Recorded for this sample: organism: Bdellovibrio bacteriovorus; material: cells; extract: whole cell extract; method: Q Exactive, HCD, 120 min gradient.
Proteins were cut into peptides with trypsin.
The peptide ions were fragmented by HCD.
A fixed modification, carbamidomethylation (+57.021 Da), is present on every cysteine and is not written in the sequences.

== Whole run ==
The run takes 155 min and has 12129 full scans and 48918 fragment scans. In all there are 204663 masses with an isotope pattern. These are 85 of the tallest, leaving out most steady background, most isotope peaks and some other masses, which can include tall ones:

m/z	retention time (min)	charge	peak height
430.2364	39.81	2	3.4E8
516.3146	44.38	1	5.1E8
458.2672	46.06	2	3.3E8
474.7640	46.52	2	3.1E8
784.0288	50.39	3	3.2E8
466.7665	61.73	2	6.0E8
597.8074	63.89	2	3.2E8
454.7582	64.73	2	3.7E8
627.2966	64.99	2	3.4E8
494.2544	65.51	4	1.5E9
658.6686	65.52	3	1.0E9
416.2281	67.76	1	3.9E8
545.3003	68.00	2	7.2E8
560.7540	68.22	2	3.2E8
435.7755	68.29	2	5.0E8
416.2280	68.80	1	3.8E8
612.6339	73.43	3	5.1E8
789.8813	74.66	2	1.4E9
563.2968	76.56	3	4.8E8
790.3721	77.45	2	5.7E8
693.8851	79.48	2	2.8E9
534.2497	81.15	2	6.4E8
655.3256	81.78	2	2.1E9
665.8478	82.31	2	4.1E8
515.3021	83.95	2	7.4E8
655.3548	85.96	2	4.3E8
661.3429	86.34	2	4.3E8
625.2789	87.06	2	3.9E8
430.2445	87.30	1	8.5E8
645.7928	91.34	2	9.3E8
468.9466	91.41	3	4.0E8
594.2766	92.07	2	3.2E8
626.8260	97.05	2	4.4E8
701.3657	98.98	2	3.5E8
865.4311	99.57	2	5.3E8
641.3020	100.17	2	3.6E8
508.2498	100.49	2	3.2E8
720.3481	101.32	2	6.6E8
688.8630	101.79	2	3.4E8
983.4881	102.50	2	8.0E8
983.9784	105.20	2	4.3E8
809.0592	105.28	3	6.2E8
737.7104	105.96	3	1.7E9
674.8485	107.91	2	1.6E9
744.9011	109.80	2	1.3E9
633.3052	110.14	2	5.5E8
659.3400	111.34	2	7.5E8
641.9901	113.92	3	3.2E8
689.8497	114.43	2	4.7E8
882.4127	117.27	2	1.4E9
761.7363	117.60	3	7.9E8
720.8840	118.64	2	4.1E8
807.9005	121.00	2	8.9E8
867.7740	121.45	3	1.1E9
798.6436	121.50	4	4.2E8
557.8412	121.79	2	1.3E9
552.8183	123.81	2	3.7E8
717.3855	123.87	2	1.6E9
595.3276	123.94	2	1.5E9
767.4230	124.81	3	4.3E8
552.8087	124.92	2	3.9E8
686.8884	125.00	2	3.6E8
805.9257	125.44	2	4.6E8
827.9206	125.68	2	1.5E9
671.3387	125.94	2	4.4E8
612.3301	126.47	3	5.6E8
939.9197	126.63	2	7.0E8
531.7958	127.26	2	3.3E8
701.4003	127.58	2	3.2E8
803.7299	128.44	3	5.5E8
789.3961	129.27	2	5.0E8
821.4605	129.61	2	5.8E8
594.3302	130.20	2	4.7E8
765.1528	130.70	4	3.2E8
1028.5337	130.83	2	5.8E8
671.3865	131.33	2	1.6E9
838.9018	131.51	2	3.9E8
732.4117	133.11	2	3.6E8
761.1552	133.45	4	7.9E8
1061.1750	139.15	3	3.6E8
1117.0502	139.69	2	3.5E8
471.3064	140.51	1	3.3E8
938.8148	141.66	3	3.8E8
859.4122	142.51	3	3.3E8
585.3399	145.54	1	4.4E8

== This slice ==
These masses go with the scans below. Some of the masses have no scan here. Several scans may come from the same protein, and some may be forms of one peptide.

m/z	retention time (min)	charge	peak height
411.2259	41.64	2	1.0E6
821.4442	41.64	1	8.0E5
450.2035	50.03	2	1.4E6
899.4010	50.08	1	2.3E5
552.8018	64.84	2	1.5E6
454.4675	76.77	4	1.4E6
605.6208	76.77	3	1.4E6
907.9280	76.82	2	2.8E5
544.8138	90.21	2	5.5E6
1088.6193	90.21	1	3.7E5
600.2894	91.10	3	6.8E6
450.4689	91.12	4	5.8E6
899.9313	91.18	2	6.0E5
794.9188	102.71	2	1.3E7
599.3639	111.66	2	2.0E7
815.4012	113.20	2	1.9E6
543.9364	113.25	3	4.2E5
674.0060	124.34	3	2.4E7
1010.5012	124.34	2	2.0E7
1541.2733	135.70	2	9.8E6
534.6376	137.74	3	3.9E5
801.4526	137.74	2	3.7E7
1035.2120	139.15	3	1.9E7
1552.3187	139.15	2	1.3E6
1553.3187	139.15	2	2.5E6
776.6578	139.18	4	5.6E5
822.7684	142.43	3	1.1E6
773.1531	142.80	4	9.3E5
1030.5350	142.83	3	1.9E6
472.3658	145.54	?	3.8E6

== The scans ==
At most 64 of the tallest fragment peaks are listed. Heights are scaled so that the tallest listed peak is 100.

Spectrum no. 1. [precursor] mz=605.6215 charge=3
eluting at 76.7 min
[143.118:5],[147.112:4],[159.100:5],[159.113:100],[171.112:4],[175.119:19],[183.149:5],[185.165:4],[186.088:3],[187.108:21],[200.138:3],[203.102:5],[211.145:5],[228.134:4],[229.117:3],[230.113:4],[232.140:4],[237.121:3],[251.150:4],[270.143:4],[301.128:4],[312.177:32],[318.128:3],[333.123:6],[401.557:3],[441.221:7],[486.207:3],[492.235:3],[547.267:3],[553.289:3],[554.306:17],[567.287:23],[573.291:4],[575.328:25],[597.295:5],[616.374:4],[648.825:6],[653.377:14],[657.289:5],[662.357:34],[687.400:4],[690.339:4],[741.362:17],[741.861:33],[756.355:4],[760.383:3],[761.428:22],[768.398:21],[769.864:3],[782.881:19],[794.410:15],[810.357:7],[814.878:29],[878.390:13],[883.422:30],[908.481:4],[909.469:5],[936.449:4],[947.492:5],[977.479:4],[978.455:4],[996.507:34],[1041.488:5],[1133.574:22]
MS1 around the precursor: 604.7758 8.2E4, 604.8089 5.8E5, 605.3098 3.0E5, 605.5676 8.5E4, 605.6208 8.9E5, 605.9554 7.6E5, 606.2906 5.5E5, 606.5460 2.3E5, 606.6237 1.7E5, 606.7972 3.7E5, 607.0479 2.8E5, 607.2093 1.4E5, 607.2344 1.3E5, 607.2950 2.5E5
Peptide matches:
#1 SVM[+15.9949]GQYHLDDVLEHR (confidence 99%)
Fragment assignments:
- 159.113: a2
- 175.119: y1
- 186.088: internal GQ
- 187.108: b2
- 229.117: internal LD
- 251.150: internal HL
- 270.143: b3-CH4SO
- 301.128: internal YH
- 312.177: y2
- 333.123: internal M[+15.9949]GQ
- 441.221: y3
- 486.207: internal GQYH
- 554.306: y4
- 567.287: y9^2
- 648.825: y10^2
- 653.377: y5
- 741.362: y12^2
- 768.398: y6
- 782.881: y13-CH4SO^2
- 814.878: y13^2
- 883.422: y7
- 996.507: y8
- 1133.574: y9

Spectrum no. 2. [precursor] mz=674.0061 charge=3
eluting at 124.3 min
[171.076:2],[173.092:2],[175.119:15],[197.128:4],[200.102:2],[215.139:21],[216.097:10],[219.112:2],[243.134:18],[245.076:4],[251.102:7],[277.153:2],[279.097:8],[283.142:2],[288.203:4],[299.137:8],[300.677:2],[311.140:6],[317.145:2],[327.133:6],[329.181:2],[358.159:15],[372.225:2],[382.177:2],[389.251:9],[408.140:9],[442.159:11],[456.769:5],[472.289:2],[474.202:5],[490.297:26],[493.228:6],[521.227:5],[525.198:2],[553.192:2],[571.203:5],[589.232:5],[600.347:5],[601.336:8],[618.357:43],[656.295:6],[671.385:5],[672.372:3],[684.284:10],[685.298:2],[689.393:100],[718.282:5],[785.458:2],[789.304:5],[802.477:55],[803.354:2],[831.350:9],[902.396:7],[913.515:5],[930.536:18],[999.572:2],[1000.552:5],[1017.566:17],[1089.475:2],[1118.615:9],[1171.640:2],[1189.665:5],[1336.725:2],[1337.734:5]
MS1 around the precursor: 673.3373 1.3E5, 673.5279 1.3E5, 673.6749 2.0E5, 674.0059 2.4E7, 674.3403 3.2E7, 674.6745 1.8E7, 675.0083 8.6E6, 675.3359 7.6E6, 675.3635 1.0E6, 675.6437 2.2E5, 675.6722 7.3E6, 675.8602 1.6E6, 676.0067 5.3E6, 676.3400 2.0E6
Peptide matches:
#1 IEDYYFATSQLAQTTLR (confidence 99%)
Fragment assignments:
- 173.092: internal AT
- 175.119: y1
- 200.102: internal AQ
- 215.139: a2
- 216.097: internal SQ
- 219.112: internal FA
- 243.134: b2
- 245.076: internal ED
- 251.102: internal DY-CO
- 279.097: internal DY
- 283.142: internal YF-CO
- 288.203: y2
- 299.137: internal YY-CO
- 300.677: y5-H2O^2
- 311.140: internal YF
- 317.145: internal TSQ
- 327.133: internal YY
- 329.181: internal SQL
- 358.159: b3
- 372.225: y3-NH3
- 382.177: internal YFA
- 389.251: y3
- 408.140: internal EDY
- 442.159: internal DYY
- 456.769: y8-H2O^2
- 472.289: y4-H2O
- 474.202: internal YYF
- 490.297: y4
- 493.228: a4
- 521.227: b4
- 571.203: internal EDYY
- 589.232: internal DYYF
- 600.347: y5-H2O
- 601.336: y5-NH3
- 618.357: y5
- 656.295: a5
- 671.385: y6-H2O
- 672.372: y6-NH3
- 684.284: b5
- 689.393: y6
- 785.458: y7-NH3
- 802.477: y7
- 831.350: b6
- 902.396: b7
- 913.515: y8-NH3
- 930.536: y8
- 1017.566: y9
- 1118.615: y10
- 1171.640: y11-H2O
- 1336.725: y12

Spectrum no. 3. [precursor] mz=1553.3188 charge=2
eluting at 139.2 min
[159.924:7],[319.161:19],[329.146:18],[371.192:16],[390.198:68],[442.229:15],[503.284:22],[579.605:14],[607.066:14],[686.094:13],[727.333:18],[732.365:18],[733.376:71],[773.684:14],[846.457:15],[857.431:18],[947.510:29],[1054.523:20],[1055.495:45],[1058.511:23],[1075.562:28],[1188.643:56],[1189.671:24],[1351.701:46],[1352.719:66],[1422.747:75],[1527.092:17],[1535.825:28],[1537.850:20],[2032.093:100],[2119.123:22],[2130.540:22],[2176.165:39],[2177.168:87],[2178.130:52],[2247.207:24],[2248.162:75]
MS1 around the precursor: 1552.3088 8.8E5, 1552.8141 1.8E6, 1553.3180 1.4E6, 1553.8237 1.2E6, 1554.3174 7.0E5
Peptide matches:
#1 LQEASNTLAGSPSALQLAYLQTLTEIAGDK via the M+2 peak (confidence 99%)
Fragment assignments:
- 319.161: y3
- 329.146: internal QEA
- 371.192: b3
- 390.198: y4
- 442.229: b4
- 503.284: y5
- 727.333: b7-NH3
- 733.376: y7
- 846.457: y8
- 857.431: b8
- 947.510: y9
- 1054.523: b11-H2O
- 1055.495: b11-NH3
- 1075.562: y10
- 1188.643: y11
- 1351.701: y12
- 1422.747: y13
- 1535.825: y14
- 2032.093: y19
- 2119.123: y20
- 2176.165: y21
- 2177.168: y21 13C
- 2247.207: y22

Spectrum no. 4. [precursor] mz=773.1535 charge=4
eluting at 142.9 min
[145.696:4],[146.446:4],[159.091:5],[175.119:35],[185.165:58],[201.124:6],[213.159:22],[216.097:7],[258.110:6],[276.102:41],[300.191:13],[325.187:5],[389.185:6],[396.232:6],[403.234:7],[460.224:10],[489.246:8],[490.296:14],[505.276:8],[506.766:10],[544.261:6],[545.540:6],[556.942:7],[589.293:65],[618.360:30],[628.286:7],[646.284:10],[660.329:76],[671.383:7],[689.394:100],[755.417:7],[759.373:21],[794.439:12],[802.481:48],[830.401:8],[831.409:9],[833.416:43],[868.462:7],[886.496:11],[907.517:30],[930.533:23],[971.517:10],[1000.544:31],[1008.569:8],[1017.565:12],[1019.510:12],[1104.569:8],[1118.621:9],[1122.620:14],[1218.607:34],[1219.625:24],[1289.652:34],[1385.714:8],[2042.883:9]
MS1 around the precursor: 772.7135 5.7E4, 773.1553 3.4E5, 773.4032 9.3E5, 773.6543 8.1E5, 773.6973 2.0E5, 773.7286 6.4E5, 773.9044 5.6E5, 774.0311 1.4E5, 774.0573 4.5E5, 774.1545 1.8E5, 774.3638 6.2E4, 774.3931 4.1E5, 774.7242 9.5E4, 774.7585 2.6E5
Compared with scan 2, the neutral mass is about 1069.59 Da heavier. The peaks in common include that scan's y1, y4, y5, y6, y7, y8, y9 and y10.
Peptide matches:
#1 VISPMEAITKIEDYYFATSQLAQTTLR (confidence 90%)
Fragment assignments:
- 175.119: y1
- 185.165: a2
- 213.159: b2
- 300.191: b3
- 490.296: y4
- 618.360: y5
- 671.383: y6-H2O
- 689.394: y6
- 802.481: y7
- 930.533: y8
- 1000.544: y9-NH3
- 1017.565: y9
- 1118.621: y10

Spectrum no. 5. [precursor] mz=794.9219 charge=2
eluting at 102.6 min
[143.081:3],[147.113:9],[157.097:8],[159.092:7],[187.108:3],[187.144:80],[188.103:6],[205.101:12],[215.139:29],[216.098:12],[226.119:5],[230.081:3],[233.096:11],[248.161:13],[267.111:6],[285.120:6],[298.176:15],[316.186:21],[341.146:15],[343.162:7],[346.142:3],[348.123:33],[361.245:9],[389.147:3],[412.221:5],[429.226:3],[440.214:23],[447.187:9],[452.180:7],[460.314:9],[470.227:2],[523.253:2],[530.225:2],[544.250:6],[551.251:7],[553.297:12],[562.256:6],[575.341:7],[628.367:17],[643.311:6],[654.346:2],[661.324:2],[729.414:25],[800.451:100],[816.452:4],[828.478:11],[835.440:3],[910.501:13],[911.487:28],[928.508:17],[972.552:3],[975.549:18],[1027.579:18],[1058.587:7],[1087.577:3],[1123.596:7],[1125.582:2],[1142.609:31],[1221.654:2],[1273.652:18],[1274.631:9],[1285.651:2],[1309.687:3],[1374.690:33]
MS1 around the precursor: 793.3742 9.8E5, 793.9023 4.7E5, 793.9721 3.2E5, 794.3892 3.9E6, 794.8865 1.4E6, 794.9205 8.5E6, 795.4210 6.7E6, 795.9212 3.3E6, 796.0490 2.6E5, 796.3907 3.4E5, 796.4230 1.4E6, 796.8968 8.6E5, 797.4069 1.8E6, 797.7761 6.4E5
Peptide matches:
#1 TITMDVQPQDVITK (confidence 90%)
Fragment assignments:
- 147.113: y1
- 187.144: a2
- 205.101: internal TM-CO
- 215.139: b2
- 226.119: internal QP
- 233.096: internal TM
- 248.161: y2
- 298.176: b3-H2O
- 316.186: b3
- 341.146: internal PQD
- 343.162: internal DVQ
- 346.142: internal MDV
- 348.123: internal TMD
- 361.245: y3
- 440.214: internal DVQP
- 460.314: y4
- 544.250: b5-H2O
- 553.297: internal PQDVI
- 562.256: b5
- 575.341: y5
- 643.311: b6-H2O
- 654.346: internal PQDVIT
- 661.324: b6
- 800.451: y7
- 910.501: y8-H2O
- 911.487: y8-NH3
- 928.508: y8
- 1027.579: y9
- 1125.582: y10-NH3
- 1142.609: y10
- 1273.652: y11
- 1374.690: y12

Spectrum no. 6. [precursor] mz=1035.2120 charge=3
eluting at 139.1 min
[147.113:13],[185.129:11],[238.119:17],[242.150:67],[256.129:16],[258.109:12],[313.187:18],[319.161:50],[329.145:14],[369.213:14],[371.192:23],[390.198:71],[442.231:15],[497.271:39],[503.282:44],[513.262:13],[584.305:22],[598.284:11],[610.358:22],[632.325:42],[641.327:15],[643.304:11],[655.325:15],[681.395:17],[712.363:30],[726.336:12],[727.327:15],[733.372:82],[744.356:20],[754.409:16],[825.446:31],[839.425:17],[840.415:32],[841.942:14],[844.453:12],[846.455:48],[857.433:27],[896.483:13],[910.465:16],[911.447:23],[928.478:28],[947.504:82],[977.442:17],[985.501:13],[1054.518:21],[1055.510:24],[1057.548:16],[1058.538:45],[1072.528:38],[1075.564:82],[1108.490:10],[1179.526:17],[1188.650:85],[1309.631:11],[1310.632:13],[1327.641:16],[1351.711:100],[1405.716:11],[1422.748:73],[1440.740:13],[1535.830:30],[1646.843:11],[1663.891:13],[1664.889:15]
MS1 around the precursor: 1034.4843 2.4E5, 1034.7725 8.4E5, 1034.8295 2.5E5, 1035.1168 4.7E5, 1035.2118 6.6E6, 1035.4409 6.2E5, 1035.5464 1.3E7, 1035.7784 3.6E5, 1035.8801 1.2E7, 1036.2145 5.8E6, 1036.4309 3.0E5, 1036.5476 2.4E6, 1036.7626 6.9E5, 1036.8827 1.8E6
Peptide matches:
#1 LQEASNTLAGSPSALQLAYLQTLTEIAGDK (confidence 99%)
Fragment assignments:
- 147.113: y1
- 185.129: internal LA
- 238.119: internal PSA-H2O
- 242.150: b2
- 256.129: internal PSA
- 258.109: internal QE
- 313.187: internal ALQ
- 319.161: y3
- 329.145: internal QEA
- 369.213: internal PSAL
- 371.192: b3
- 390.198: y4
- 442.231: b4
- 497.271: internal PSALQ
- 503.282: y5
- 610.358: internal PSALQL
- 632.325: y6
- 643.304: b6
- 726.336: b7-H2O
- 727.327: b7-NH3
- 733.372: y7
- 744.356: b7
- 839.425: b8-H2O
- 840.415: b8-NH3
- 846.455: y8
- 857.433: b8
- 910.465: b9-H2O
- 911.447: b9-NH3
- 928.478: b9
- 947.504: y9
- 985.501: b10
- 1054.518: b11-H2O
- 1055.510: b11-NH3
- 1057.548: y10-H2O
- 1058.538: y10-NH3
- 1072.528: b11
- 1075.564: y10
- 1188.650: y11
- 1309.631: b14-H2O
- 1310.632: b14-NH3
- 1327.641: b14
- 1351.711: y12
- 1405.716: y13-NH3
- 1422.748: y13
- 1440.740: b15
- 1535.830: y14
- 1663.891: y15
- 1664.889: y15 13C

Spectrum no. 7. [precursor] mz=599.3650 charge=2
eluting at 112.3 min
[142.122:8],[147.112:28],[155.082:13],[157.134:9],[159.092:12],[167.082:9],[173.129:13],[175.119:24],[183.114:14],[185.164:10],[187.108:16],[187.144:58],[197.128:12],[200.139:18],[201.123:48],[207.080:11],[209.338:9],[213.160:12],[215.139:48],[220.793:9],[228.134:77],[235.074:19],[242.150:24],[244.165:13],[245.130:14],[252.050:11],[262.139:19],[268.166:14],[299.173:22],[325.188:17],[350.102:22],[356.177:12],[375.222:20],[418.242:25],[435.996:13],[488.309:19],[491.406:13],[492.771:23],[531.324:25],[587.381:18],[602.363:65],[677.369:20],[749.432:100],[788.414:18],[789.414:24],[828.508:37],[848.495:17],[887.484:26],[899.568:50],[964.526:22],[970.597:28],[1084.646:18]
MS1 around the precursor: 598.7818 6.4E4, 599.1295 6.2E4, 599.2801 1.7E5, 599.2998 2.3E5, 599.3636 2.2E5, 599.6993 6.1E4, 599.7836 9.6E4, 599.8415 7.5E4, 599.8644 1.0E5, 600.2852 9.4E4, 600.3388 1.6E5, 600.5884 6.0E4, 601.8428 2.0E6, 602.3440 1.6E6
Peptide matches:
#1 INAALQVILDK (confidence 99%)
Fragment assignments:
- 147.112: y1
- 200.139: a2
- 228.134: b2
- 262.139: y2
- 299.173: b3
- 375.222: y3
- 488.309: y4
- 587.381: y5
- 828.508: y7
- 899.568: y8
- 970.597: y9
- 1084.646: y10
Likely interfering peptide: M[+15.9949]SDVFALSVGR, charge 2, m/z 599.30; its peaks: y1 175.119, b2 235.074, b3 350.102, y4 418.242, y5 531.324, y6 602.363, y7 749.432, y8 848.495

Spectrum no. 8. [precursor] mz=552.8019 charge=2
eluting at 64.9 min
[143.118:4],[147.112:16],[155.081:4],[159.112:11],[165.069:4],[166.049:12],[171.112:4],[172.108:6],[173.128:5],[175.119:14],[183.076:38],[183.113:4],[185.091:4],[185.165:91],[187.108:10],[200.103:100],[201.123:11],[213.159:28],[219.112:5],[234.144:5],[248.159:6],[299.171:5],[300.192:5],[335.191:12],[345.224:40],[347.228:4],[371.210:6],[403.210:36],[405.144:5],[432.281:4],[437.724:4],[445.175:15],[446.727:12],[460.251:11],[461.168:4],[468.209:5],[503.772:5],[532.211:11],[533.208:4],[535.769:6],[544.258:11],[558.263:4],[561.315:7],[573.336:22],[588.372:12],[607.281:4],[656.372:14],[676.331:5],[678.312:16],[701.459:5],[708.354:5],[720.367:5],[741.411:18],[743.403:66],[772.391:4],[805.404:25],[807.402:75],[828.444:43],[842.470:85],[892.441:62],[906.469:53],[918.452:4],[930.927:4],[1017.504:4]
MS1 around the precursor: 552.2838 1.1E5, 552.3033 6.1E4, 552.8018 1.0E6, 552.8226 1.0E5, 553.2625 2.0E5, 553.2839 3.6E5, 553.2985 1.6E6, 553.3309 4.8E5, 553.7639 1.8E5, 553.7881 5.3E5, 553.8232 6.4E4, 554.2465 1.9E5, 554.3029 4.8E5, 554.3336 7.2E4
Peptide matches:
#1 VISPM[+15.9949]EAITK (confidence 99%)
Fragment assignments:
- 147.112: y1
- 185.165: a2
- 213.159: b2
- 248.159: y2
- 300.192: b3
- 371.210: y7-CH4SO^2
- 403.210: y7^2
- 432.281: y4
- 437.724: y8-H2O^2
- 445.175: internal PM[+15.9949]EA
- 446.727: y8^2
- 461.168: internal SPM[+15.9949]E
- 561.315: y5
- 708.354: y6
- 741.411: y7-CH4SO
- 805.404: y7
- 828.444: y8-CH4SO
- 892.441: y8
Likely interfering peptide: AQVSM[+15.9949]LDGIR, charge 2, m/z 553.29; its peaks: y1 175.119, b2 200.103, b3 299.171, y3 345.224, y4 460.251, y5 573.336, y6 720.367, y7 807.402, y8 906.469

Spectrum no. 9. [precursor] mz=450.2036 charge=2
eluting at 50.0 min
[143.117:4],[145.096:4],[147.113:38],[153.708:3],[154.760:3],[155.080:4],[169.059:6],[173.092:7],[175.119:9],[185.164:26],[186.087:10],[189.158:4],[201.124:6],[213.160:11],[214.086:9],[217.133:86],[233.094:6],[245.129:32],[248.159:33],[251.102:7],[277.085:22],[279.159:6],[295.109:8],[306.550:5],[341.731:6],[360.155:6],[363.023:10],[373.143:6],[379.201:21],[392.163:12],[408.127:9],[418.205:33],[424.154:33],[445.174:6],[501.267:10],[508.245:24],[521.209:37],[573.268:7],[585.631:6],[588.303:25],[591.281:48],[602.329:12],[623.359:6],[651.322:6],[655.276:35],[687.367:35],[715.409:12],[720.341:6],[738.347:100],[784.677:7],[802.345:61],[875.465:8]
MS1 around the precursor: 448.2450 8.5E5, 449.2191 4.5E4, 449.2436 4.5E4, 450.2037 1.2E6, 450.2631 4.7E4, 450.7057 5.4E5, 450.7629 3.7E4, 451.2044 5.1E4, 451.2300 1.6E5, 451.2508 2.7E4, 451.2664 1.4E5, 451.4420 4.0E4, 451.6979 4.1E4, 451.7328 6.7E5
Peptide matches:
#1 PFM[+15.9949]EMTK (confidence 99%)
Fragment assignments:
- 147.113: y1
- 217.133: a2
- 233.094: internal MT
- 245.129: b2
- 248.159: y2
- 277.085: internal M[+15.9949]E
- 295.109: internal FM[+15.9949]
- 379.201: y3
- 392.163: b3
- 408.127: internal M[+15.9949]EM
- 418.205: precursor-CH4SO^2
- 424.154: internal FM[+15.9949]E
- 508.245: y4
- 521.209: b4
- 591.281: y5-CH4SO
- 655.276: y5
- 738.347: y6-CH4SO
- 802.345: y6

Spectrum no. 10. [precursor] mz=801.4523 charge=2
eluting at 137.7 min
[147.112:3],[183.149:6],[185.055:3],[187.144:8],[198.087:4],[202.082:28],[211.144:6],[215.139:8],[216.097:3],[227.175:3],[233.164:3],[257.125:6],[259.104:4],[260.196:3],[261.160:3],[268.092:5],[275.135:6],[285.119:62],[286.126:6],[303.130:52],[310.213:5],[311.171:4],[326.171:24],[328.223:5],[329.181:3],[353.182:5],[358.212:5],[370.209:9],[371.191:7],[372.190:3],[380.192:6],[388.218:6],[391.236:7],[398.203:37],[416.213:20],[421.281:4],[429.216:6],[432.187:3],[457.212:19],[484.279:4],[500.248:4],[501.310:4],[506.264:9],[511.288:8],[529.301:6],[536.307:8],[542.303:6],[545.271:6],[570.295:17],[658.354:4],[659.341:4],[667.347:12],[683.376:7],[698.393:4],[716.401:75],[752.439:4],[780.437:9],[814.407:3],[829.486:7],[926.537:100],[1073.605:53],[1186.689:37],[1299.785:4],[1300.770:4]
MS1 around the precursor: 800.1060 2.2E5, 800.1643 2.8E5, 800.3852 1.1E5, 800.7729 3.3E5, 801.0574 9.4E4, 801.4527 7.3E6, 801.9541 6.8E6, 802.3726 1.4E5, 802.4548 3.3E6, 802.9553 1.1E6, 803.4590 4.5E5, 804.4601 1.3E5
Peptide matches:
#1 SNTILFPLPLDMIK (confidence 99%)
Fragment assignments:
- 147.112: y1
- 183.149: internal PL-CO
- 185.055: b2-NH3
- 187.144: internal TI-CO
- 198.087: internal NT-H2O
- 202.082: b2
- 211.144: internal PL
- 215.139: internal TI
- 216.097: internal NT
- 227.175: internal IL
- 233.164: internal LF-CO
- 260.196: y2
- 261.160: internal LF
- 275.135: a3
- 285.119: b3-H2O
- 303.130: b3
- 310.213: internal TIL-H2O
- 311.171: internal NTI-H2O
- 326.171: internal PLD
- 328.223: internal TIL
- 329.181: internal NTI
- 358.212: internal LFP
- 388.218: a4
- 391.236: y3
- 398.203: b4-H2O
- 416.213: b4
- 421.281: internal PLPL
- 457.212: internal PLDM
- 506.264: y4
- 511.288: b5-H2O
- 529.301: b5
- 536.307: internal PLPLD
- 570.295: internal PLDMI
- 658.354: b6-H2O
- 659.341: b6-NH3
- 667.347: internal PLPLDM
- 698.393: y6-H2O
- 716.401: y6
- 829.486: y7
- 926.537: y8
- 1073.605: y9
- 1186.689: y10
- 1299.785: y11

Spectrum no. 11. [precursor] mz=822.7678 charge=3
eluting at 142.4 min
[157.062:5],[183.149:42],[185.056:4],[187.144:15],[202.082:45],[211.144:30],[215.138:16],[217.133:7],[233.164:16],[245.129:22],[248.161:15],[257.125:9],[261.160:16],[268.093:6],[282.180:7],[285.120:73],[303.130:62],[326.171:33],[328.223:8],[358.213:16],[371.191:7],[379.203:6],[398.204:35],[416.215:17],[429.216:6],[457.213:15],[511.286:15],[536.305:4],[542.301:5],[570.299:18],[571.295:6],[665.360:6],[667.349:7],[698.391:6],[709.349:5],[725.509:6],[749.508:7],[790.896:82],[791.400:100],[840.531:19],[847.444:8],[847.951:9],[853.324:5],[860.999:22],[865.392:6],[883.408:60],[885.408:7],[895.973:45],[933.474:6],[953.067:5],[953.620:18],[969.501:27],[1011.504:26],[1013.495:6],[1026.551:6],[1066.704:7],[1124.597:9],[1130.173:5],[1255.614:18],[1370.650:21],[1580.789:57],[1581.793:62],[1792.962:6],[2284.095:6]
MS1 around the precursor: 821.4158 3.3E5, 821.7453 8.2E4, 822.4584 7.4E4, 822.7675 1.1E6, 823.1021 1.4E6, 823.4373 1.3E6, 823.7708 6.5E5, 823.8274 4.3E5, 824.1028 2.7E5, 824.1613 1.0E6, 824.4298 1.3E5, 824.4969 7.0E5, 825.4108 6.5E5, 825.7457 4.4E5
Relative to scan 10, this peptide measures about 864.39 Da heavier. Recurring here: scan 10's b2, b3 and b4. Moved by the same mass: that scan's y1 to 1011.504 (y8 here), y2 to 1124.597 (y9 here), y3 to 1255.614 (y10 here), y4 to 1370.650 (y11 here), y6 to 1580.789 (y13 here).
Peptide matches:
#1 SNTILFPLPLDMIKPFMEMTK (confidence 99%)
Fragment assignments:
- 183.149: internal PL-CO
- 185.056: b2-NH3
- 187.144: internal TI-CO
- 202.082: b2
- 211.144: internal PL
- 215.138: internal TI
- 217.133: internal FP-CO
- 233.164: internal LF-CO
- 245.129: internal FP
- 248.161: y2
- 261.160: internal LF
- 285.120: b3-H2O
- 303.130: b3
- 326.171: internal PLD
- 328.223: internal TIL
- 358.213: internal LFP
- 379.203: y3
- 398.204: b4-H2O
- 416.215: b4
- 457.213: internal PLDM
- 511.286: b5-H2O
- 536.305: internal PLPLD
- 570.299: internal PLDMI
- 667.349: internal PLPLDM
- 698.391: internal PLDMIK
- 790.896: y13^2
- 791.400: y13^2 13C
- 847.444: y14^2
- 847.951: y14^2 13C
- 865.392: y7-H2O
- 883.408: y7
- 895.973: y15^2
- 969.501: y16^2
- 1011.504: y8
- 1124.597: y9
- 1255.614: y10
- 1370.650: y11
- 1580.789: y13
- 1581.793: y13 13C

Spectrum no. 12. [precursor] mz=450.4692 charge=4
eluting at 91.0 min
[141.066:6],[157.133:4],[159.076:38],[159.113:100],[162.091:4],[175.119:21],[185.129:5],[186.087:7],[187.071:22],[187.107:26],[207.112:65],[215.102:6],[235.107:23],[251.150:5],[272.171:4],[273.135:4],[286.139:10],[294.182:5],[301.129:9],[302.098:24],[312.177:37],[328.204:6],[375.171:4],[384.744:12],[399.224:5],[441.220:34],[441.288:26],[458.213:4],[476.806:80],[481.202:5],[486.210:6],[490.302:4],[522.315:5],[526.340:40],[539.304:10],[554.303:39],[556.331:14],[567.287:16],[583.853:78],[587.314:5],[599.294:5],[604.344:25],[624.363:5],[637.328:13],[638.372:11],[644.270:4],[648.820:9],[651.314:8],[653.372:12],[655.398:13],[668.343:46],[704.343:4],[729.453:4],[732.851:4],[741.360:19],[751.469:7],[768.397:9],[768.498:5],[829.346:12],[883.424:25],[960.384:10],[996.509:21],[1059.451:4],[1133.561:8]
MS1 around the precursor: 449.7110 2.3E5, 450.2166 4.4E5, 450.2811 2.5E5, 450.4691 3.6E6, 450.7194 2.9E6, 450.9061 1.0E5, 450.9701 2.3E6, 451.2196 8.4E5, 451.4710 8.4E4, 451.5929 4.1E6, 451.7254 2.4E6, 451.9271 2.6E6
Compared with scan 1, this peptide measures about 15.99 Da lighter. Shared peaks include scan 1's y5, y6, y7, y8, y9, y9^2, y10^2 and y12^2.
Peptide matches:
#1 SVMGQYHLDDVLEHR (confidence 99%)
Fragment assignments:
- 159.113: a2
- 175.119: y1
- 187.107: b2
- 312.177: y2
- 375.171: b4
- 441.220: y3
- 481.202: internal HLDD
- 486.210: internal GQYH
- 554.303: y4
- 567.287: y9^2
- 648.820: y10^2
- 653.372: y5
- 732.851: y12-NH3^2
- 741.360: y12^2
- 768.397: y6
- 883.424: y7
- 996.509: y8
- 1133.561: y9

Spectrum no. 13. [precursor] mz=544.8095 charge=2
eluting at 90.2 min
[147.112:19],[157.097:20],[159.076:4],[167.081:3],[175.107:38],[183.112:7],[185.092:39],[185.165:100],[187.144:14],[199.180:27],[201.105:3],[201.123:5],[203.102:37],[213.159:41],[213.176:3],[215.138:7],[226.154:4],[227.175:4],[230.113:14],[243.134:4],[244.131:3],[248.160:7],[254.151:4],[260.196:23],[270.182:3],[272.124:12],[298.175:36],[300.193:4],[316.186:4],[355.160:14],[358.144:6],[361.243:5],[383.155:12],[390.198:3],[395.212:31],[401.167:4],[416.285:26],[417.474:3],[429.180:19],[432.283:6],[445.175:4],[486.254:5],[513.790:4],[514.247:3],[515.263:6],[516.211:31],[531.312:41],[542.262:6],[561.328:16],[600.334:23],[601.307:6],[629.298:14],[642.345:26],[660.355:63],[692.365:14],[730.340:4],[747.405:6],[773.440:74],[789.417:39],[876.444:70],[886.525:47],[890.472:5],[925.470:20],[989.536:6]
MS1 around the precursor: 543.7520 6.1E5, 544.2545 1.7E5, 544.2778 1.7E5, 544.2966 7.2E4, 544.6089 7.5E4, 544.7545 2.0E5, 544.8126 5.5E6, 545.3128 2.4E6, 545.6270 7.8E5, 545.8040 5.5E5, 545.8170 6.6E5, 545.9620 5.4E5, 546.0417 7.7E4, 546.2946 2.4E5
Compared with scan 8, this peptide measures about 15.98 Da lighter. Recurring here: scan 8's b2, b3, y1, y2, y4 and y5. Moved by the same mass, divided by the ion's charge: scan 8's y6 to 692.365, y7 to 789.417, y7^2 to 395.212, y8 to 876.444.
Peptide matches:
#1 VISPMEAITK (confidence 90%)
Fragment assignments:
- 147.112: y1
- 185.165: a2
- 213.159: b2
- 248.160: y2
- 298.175: internal ISP
- 300.193: b3
- 358.144: internal PME
- 361.243: y3
- 395.212: y7^2
- 429.180: internal PMEA
- 432.283: y4
- 445.175: internal SPME
- 542.262: internal PMEAI
- 561.328: y5
- 692.365: y6
- 789.417: y7
- 876.444: y8
- 989.536: y9

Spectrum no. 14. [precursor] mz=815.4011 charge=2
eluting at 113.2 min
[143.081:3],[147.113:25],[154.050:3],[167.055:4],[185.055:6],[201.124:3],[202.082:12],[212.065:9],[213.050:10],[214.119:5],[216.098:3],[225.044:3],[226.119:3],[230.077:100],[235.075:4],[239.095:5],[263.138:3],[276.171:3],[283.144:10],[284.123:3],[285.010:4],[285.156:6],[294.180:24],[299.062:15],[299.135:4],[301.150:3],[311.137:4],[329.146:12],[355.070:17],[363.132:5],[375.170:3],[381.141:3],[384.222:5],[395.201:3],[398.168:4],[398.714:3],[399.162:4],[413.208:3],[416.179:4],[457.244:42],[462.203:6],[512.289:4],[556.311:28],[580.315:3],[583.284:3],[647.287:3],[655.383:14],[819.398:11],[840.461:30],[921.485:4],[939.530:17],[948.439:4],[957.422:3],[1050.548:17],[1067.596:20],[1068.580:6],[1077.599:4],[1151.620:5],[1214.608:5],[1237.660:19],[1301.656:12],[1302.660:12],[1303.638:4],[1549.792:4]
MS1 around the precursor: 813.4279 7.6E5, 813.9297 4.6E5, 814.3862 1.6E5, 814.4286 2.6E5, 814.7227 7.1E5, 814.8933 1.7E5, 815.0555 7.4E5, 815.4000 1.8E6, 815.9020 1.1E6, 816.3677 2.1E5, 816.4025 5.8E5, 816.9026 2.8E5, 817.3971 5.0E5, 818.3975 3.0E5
Peptide matches:
#1 DNVSM[+15.9949]QVNAVVYFK (confidence 99%)
Fragment assignments:
- 147.113: y1
- 202.082: a2
- 212.065: b2-H2O
- 213.050: b2-NH3
- 214.119: internal NV
- 230.077: b2
- 235.075: internal SM[+15.9949]
- 263.138: internal VY
- 276.171: y2-H2O
- 285.156: internal VNA
- 294.180: y2
- 301.150: a3
- 311.137: b3-H2O
- 329.146: b3
- 363.132: internal SM[+15.9949]Q
- 375.170: internal M[+15.9949]QV
- 384.222: internal VNAV
- 398.168: b4-H2O
- 416.179: b4
- 457.244: y3
- 462.203: internal VSM[+15.9949]Q
- 556.311: y4
- 655.383: y5
- 840.461: y7
- 939.530: y8
- 1067.596: y9
- 1237.660: y11-CH4SO
- 1301.656: y11
- 1302.660: y11 13C

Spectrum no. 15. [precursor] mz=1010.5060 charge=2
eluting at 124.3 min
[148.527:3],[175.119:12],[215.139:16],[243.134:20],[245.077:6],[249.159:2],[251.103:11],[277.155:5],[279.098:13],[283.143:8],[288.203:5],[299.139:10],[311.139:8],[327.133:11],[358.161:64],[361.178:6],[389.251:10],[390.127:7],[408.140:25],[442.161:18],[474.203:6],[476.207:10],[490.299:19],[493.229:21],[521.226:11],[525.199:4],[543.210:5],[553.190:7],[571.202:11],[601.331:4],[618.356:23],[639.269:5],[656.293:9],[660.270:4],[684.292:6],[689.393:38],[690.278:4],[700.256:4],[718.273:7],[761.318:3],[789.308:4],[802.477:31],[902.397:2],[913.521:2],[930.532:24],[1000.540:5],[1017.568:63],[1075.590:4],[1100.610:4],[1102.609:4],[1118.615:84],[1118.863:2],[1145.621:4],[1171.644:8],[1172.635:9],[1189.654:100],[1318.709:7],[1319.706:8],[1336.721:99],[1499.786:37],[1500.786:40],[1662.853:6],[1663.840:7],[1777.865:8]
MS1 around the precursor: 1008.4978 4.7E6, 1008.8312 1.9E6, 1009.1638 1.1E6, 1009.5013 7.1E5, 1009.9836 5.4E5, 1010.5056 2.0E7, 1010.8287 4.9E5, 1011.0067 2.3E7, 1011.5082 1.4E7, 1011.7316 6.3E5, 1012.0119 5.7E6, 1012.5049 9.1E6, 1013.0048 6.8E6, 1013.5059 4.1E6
Same neutral mass as scan 2, at another charge and at about the same time. Shared peaks include that scan's y4, y5, y6, y7, y8, y9, y10 and y12.
Peptide matches:
#1 IEDYYFATSQLAQTTLR (confidence 99%)
Fragment assignments:
- 175.119: y1
- 215.139: a2
- 243.134: b2
- 245.077: internal ED
- 251.103: internal DY-CO
- 279.098: internal DY
- 283.143: internal YF-CO
- 288.203: y2
- 299.139: internal YY-CO
- 311.139: internal YF
- 327.133: internal YY
- 358.161: b3
- 389.251: y3
- 390.127: internal EDY-H2O
- 408.140: internal EDY
- 442.161: internal DYY
- 474.203: internal YYF
- 490.299: y4
- 493.229: a4
- 521.226: b4
- 571.202: internal EDYY
- 601.331: y5-NH3
- 618.356: y5
- 656.293: a5
- 684.292: b5
- 689.393: y6
- 802.477: y7
- 902.397: b7
- 930.532: y8
- 1000.540: y9-NH3
- 1017.568: y9
- 1100.610: y10-H2O
- 1118.615: y10
- 1171.644: y11-H2O
- 1172.635: y11-NH3
- 1189.654: y11
- 1318.709: y12-H2O
- 1319.706: y12-NH3
- 1336.721: y12
- 1499.786: y13
- 1500.786: y13 13C
- 1662.853: y14
- 1777.865: y15

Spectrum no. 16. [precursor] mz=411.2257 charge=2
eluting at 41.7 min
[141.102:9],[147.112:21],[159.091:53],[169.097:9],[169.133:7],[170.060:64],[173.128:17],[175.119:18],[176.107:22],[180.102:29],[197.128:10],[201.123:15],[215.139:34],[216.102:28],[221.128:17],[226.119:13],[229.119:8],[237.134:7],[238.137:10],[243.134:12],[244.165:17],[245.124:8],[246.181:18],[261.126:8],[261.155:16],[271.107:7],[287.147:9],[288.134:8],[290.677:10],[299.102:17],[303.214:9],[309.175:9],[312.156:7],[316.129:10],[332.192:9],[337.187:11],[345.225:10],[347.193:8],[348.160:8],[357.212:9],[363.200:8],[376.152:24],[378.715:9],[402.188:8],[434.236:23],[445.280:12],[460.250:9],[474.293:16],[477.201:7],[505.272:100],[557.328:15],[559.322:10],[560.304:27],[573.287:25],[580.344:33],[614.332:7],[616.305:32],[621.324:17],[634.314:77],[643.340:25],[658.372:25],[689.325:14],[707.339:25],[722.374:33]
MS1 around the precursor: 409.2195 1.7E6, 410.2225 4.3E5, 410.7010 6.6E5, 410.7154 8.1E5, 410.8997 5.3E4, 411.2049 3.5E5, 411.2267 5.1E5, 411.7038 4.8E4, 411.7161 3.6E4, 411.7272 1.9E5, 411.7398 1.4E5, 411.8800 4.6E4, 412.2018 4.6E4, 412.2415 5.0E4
Peptide matches:
#1 VTM[+15.9949]VEVK (confidence 90%)
Fragment assignments:
- 147.112: y1
- 173.128: a2
- 201.123: b2
- 246.181: y2
- 348.160: b3
- 357.212: y3-H2O
- 474.293: y4
- 557.328: y5-CH4SO
- 621.324: y5
- 658.372: y6-CH4SO
- 722.374: y6

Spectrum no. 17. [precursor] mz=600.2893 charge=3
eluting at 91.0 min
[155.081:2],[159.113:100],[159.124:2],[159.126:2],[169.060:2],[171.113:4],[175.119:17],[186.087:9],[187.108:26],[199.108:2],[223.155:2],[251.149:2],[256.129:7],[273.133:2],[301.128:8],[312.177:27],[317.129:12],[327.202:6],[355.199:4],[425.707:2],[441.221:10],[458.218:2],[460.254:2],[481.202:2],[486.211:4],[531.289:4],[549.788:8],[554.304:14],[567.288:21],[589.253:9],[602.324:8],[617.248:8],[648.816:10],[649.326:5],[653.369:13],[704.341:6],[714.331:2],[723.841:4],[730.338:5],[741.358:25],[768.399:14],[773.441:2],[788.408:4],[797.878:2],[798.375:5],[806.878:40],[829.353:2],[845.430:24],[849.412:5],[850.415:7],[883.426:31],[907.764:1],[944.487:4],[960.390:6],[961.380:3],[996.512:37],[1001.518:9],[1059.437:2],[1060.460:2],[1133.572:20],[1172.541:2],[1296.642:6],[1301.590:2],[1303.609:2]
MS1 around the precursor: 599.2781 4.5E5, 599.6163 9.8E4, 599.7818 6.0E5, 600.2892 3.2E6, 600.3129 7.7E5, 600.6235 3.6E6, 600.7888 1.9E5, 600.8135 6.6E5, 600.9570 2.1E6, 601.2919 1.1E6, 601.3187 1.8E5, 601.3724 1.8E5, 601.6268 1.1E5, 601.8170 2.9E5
Same neutral mass as scan 12, in a different charge state and at about the same time. The peaks in common include that scan's y5, y6, y7, y8, y9, y9^2, y10^2 and y12^2.
Peptide matches:
#1 SVMGQYHLDDVLEHR (confidence 99%)
Fragment assignments:
- 159.113: a2
- 175.119: y1
- 186.087: internal GQ
- 187.108: b2
- 223.155: internal HL-CO
- 251.149: internal HL
- 273.133: internal YH-CO
- 301.128: internal YH
- 312.177: y2
- 317.129: internal MGQ
- 441.221: y3
- 481.202: internal HLDD
- 486.211: internal GQYH
- 554.304: y4
- 567.288: y9^2
- 648.816: y10^2
- 653.369: y5
- 704.341: y11-NH3^2
- 741.358: y12^2
- 768.399: y6
- 797.878: y13-H2O^2
- 806.878: y13^2
- 883.426: y7
- 996.512: y8
- 1133.572: y9
- 1296.642: y10
Likely interfering peptide: TPGVGWAAGIDR, charge 2, m/z 600.31; its peaks: b2 199.108, b3 256.129, b4 355.199, y4 460.254, y5 531.289, y6 602.324, y7 788.408, y8 845.430, y10 1001.518

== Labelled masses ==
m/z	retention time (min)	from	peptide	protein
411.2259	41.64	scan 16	VTM[+15.9949]VEVK	Band 7 protein (Q6MKS9)
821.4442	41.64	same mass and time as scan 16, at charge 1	VTM[+15.9949]VEVK	Band 7 protein (Q6MKS9)
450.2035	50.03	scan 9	PFM[+15.9949]EMTK	Band 7 protein (Q6MKS9)
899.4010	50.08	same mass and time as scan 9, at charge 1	PFM[+15.9949]EMTK	Band 7 protein (Q6MKS9)
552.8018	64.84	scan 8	VISPM[+15.9949]EAITK	Band 7 protein (Q6MKS9)
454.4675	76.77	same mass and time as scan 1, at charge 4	SVM[+15.9949]GQYHLDDVLEHR	Band 7 protein (Q6MKS9)
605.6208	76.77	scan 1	SVM[+15.9949]GQYHLDDVLEHR	Band 7 protein (Q6MKS9)
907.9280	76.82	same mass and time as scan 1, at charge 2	SVM[+15.9949]GQYHLDDVLEHR	Band 7 protein (Q6MKS9)
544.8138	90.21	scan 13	VISPMEAITK	Band 7 protein (Q6MKS9)
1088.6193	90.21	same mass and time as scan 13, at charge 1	VISPMEAITK	Band 7 protein (Q6MKS9)
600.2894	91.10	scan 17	SVMGQYHLDDVLEHR	Band 7 protein (Q6MKS9)
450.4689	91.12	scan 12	SVMGQYHLDDVLEHR	Band 7 protein (Q6MKS9)
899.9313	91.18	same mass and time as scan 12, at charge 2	SVMGQYHLDDVLEHR	Band 7 protein (Q6MKS9)
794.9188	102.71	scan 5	TITMDVQPQDVITK	Band 7 protein (Q6MKS9)
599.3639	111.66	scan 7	INAALQVILDK	Band 7 protein (Q6MKS9)
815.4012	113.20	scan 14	DNVSM[+15.9949]QVNAVVYFK	Band 7 protein (Q6MKS9)
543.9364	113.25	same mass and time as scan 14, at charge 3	DNVSM[+15.9949]QVNAVVYFK	Band 7 protein (Q6MKS9)
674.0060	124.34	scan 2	IEDYYFATSQLAQTTLR	Band 7 protein (Q6MKS9)
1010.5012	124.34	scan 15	IEDYYFATSQLAQTTLR	Band 7 protein (Q6MKS9)
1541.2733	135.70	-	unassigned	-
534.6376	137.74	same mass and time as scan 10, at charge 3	SNTILFPLPLDMIK	Band 7 protein (Q6MKS9)
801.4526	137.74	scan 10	SNTILFPLPLDMIK	Band 7 protein (Q6MKS9)
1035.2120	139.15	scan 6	LQEASNTLAGSPSALQLAYLQTLTEIAGDK	Band 7 protein (Q6MKS9)
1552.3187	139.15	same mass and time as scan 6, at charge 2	LQEASNTLAGSPSALQLAYLQTLTEIAGDK	Band 7 protein (Q6MKS9)
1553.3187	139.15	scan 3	LQEASNTLAGSPSALQLAYLQTLTEIAGDK via the M+2 peak	Band 7 protein (Q6MKS9)
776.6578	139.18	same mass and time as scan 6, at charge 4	LQEASNTLAGSPSALQLAYLQTLTEIAGDK	Band 7 protein (Q6MKS9)
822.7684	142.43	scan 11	SNTILFPLPLDMIKPFMEMTK	Band 7 protein (Q6MKS9)
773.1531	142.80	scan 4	VISPMEAITKIEDYYFATSQLAQTTLR	Band 7 protein (Q6MKS9)
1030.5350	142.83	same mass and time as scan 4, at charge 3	VISPMEAITKIEDYYFATSQLAQTTLR	Band 7 protein (Q6MKS9)
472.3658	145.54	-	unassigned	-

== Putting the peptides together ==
- Scans 1, 2, 3, 4, 5, 6, 7, 8, 9, 10, 11, 12, 13, 14, 15, 16 and 17: 12 peptides of Band 7 protein (Bd2304, Q6MKS9). These scans cover residues 61-130, 133-143, 152-158 and 197-247 of its 250 residues.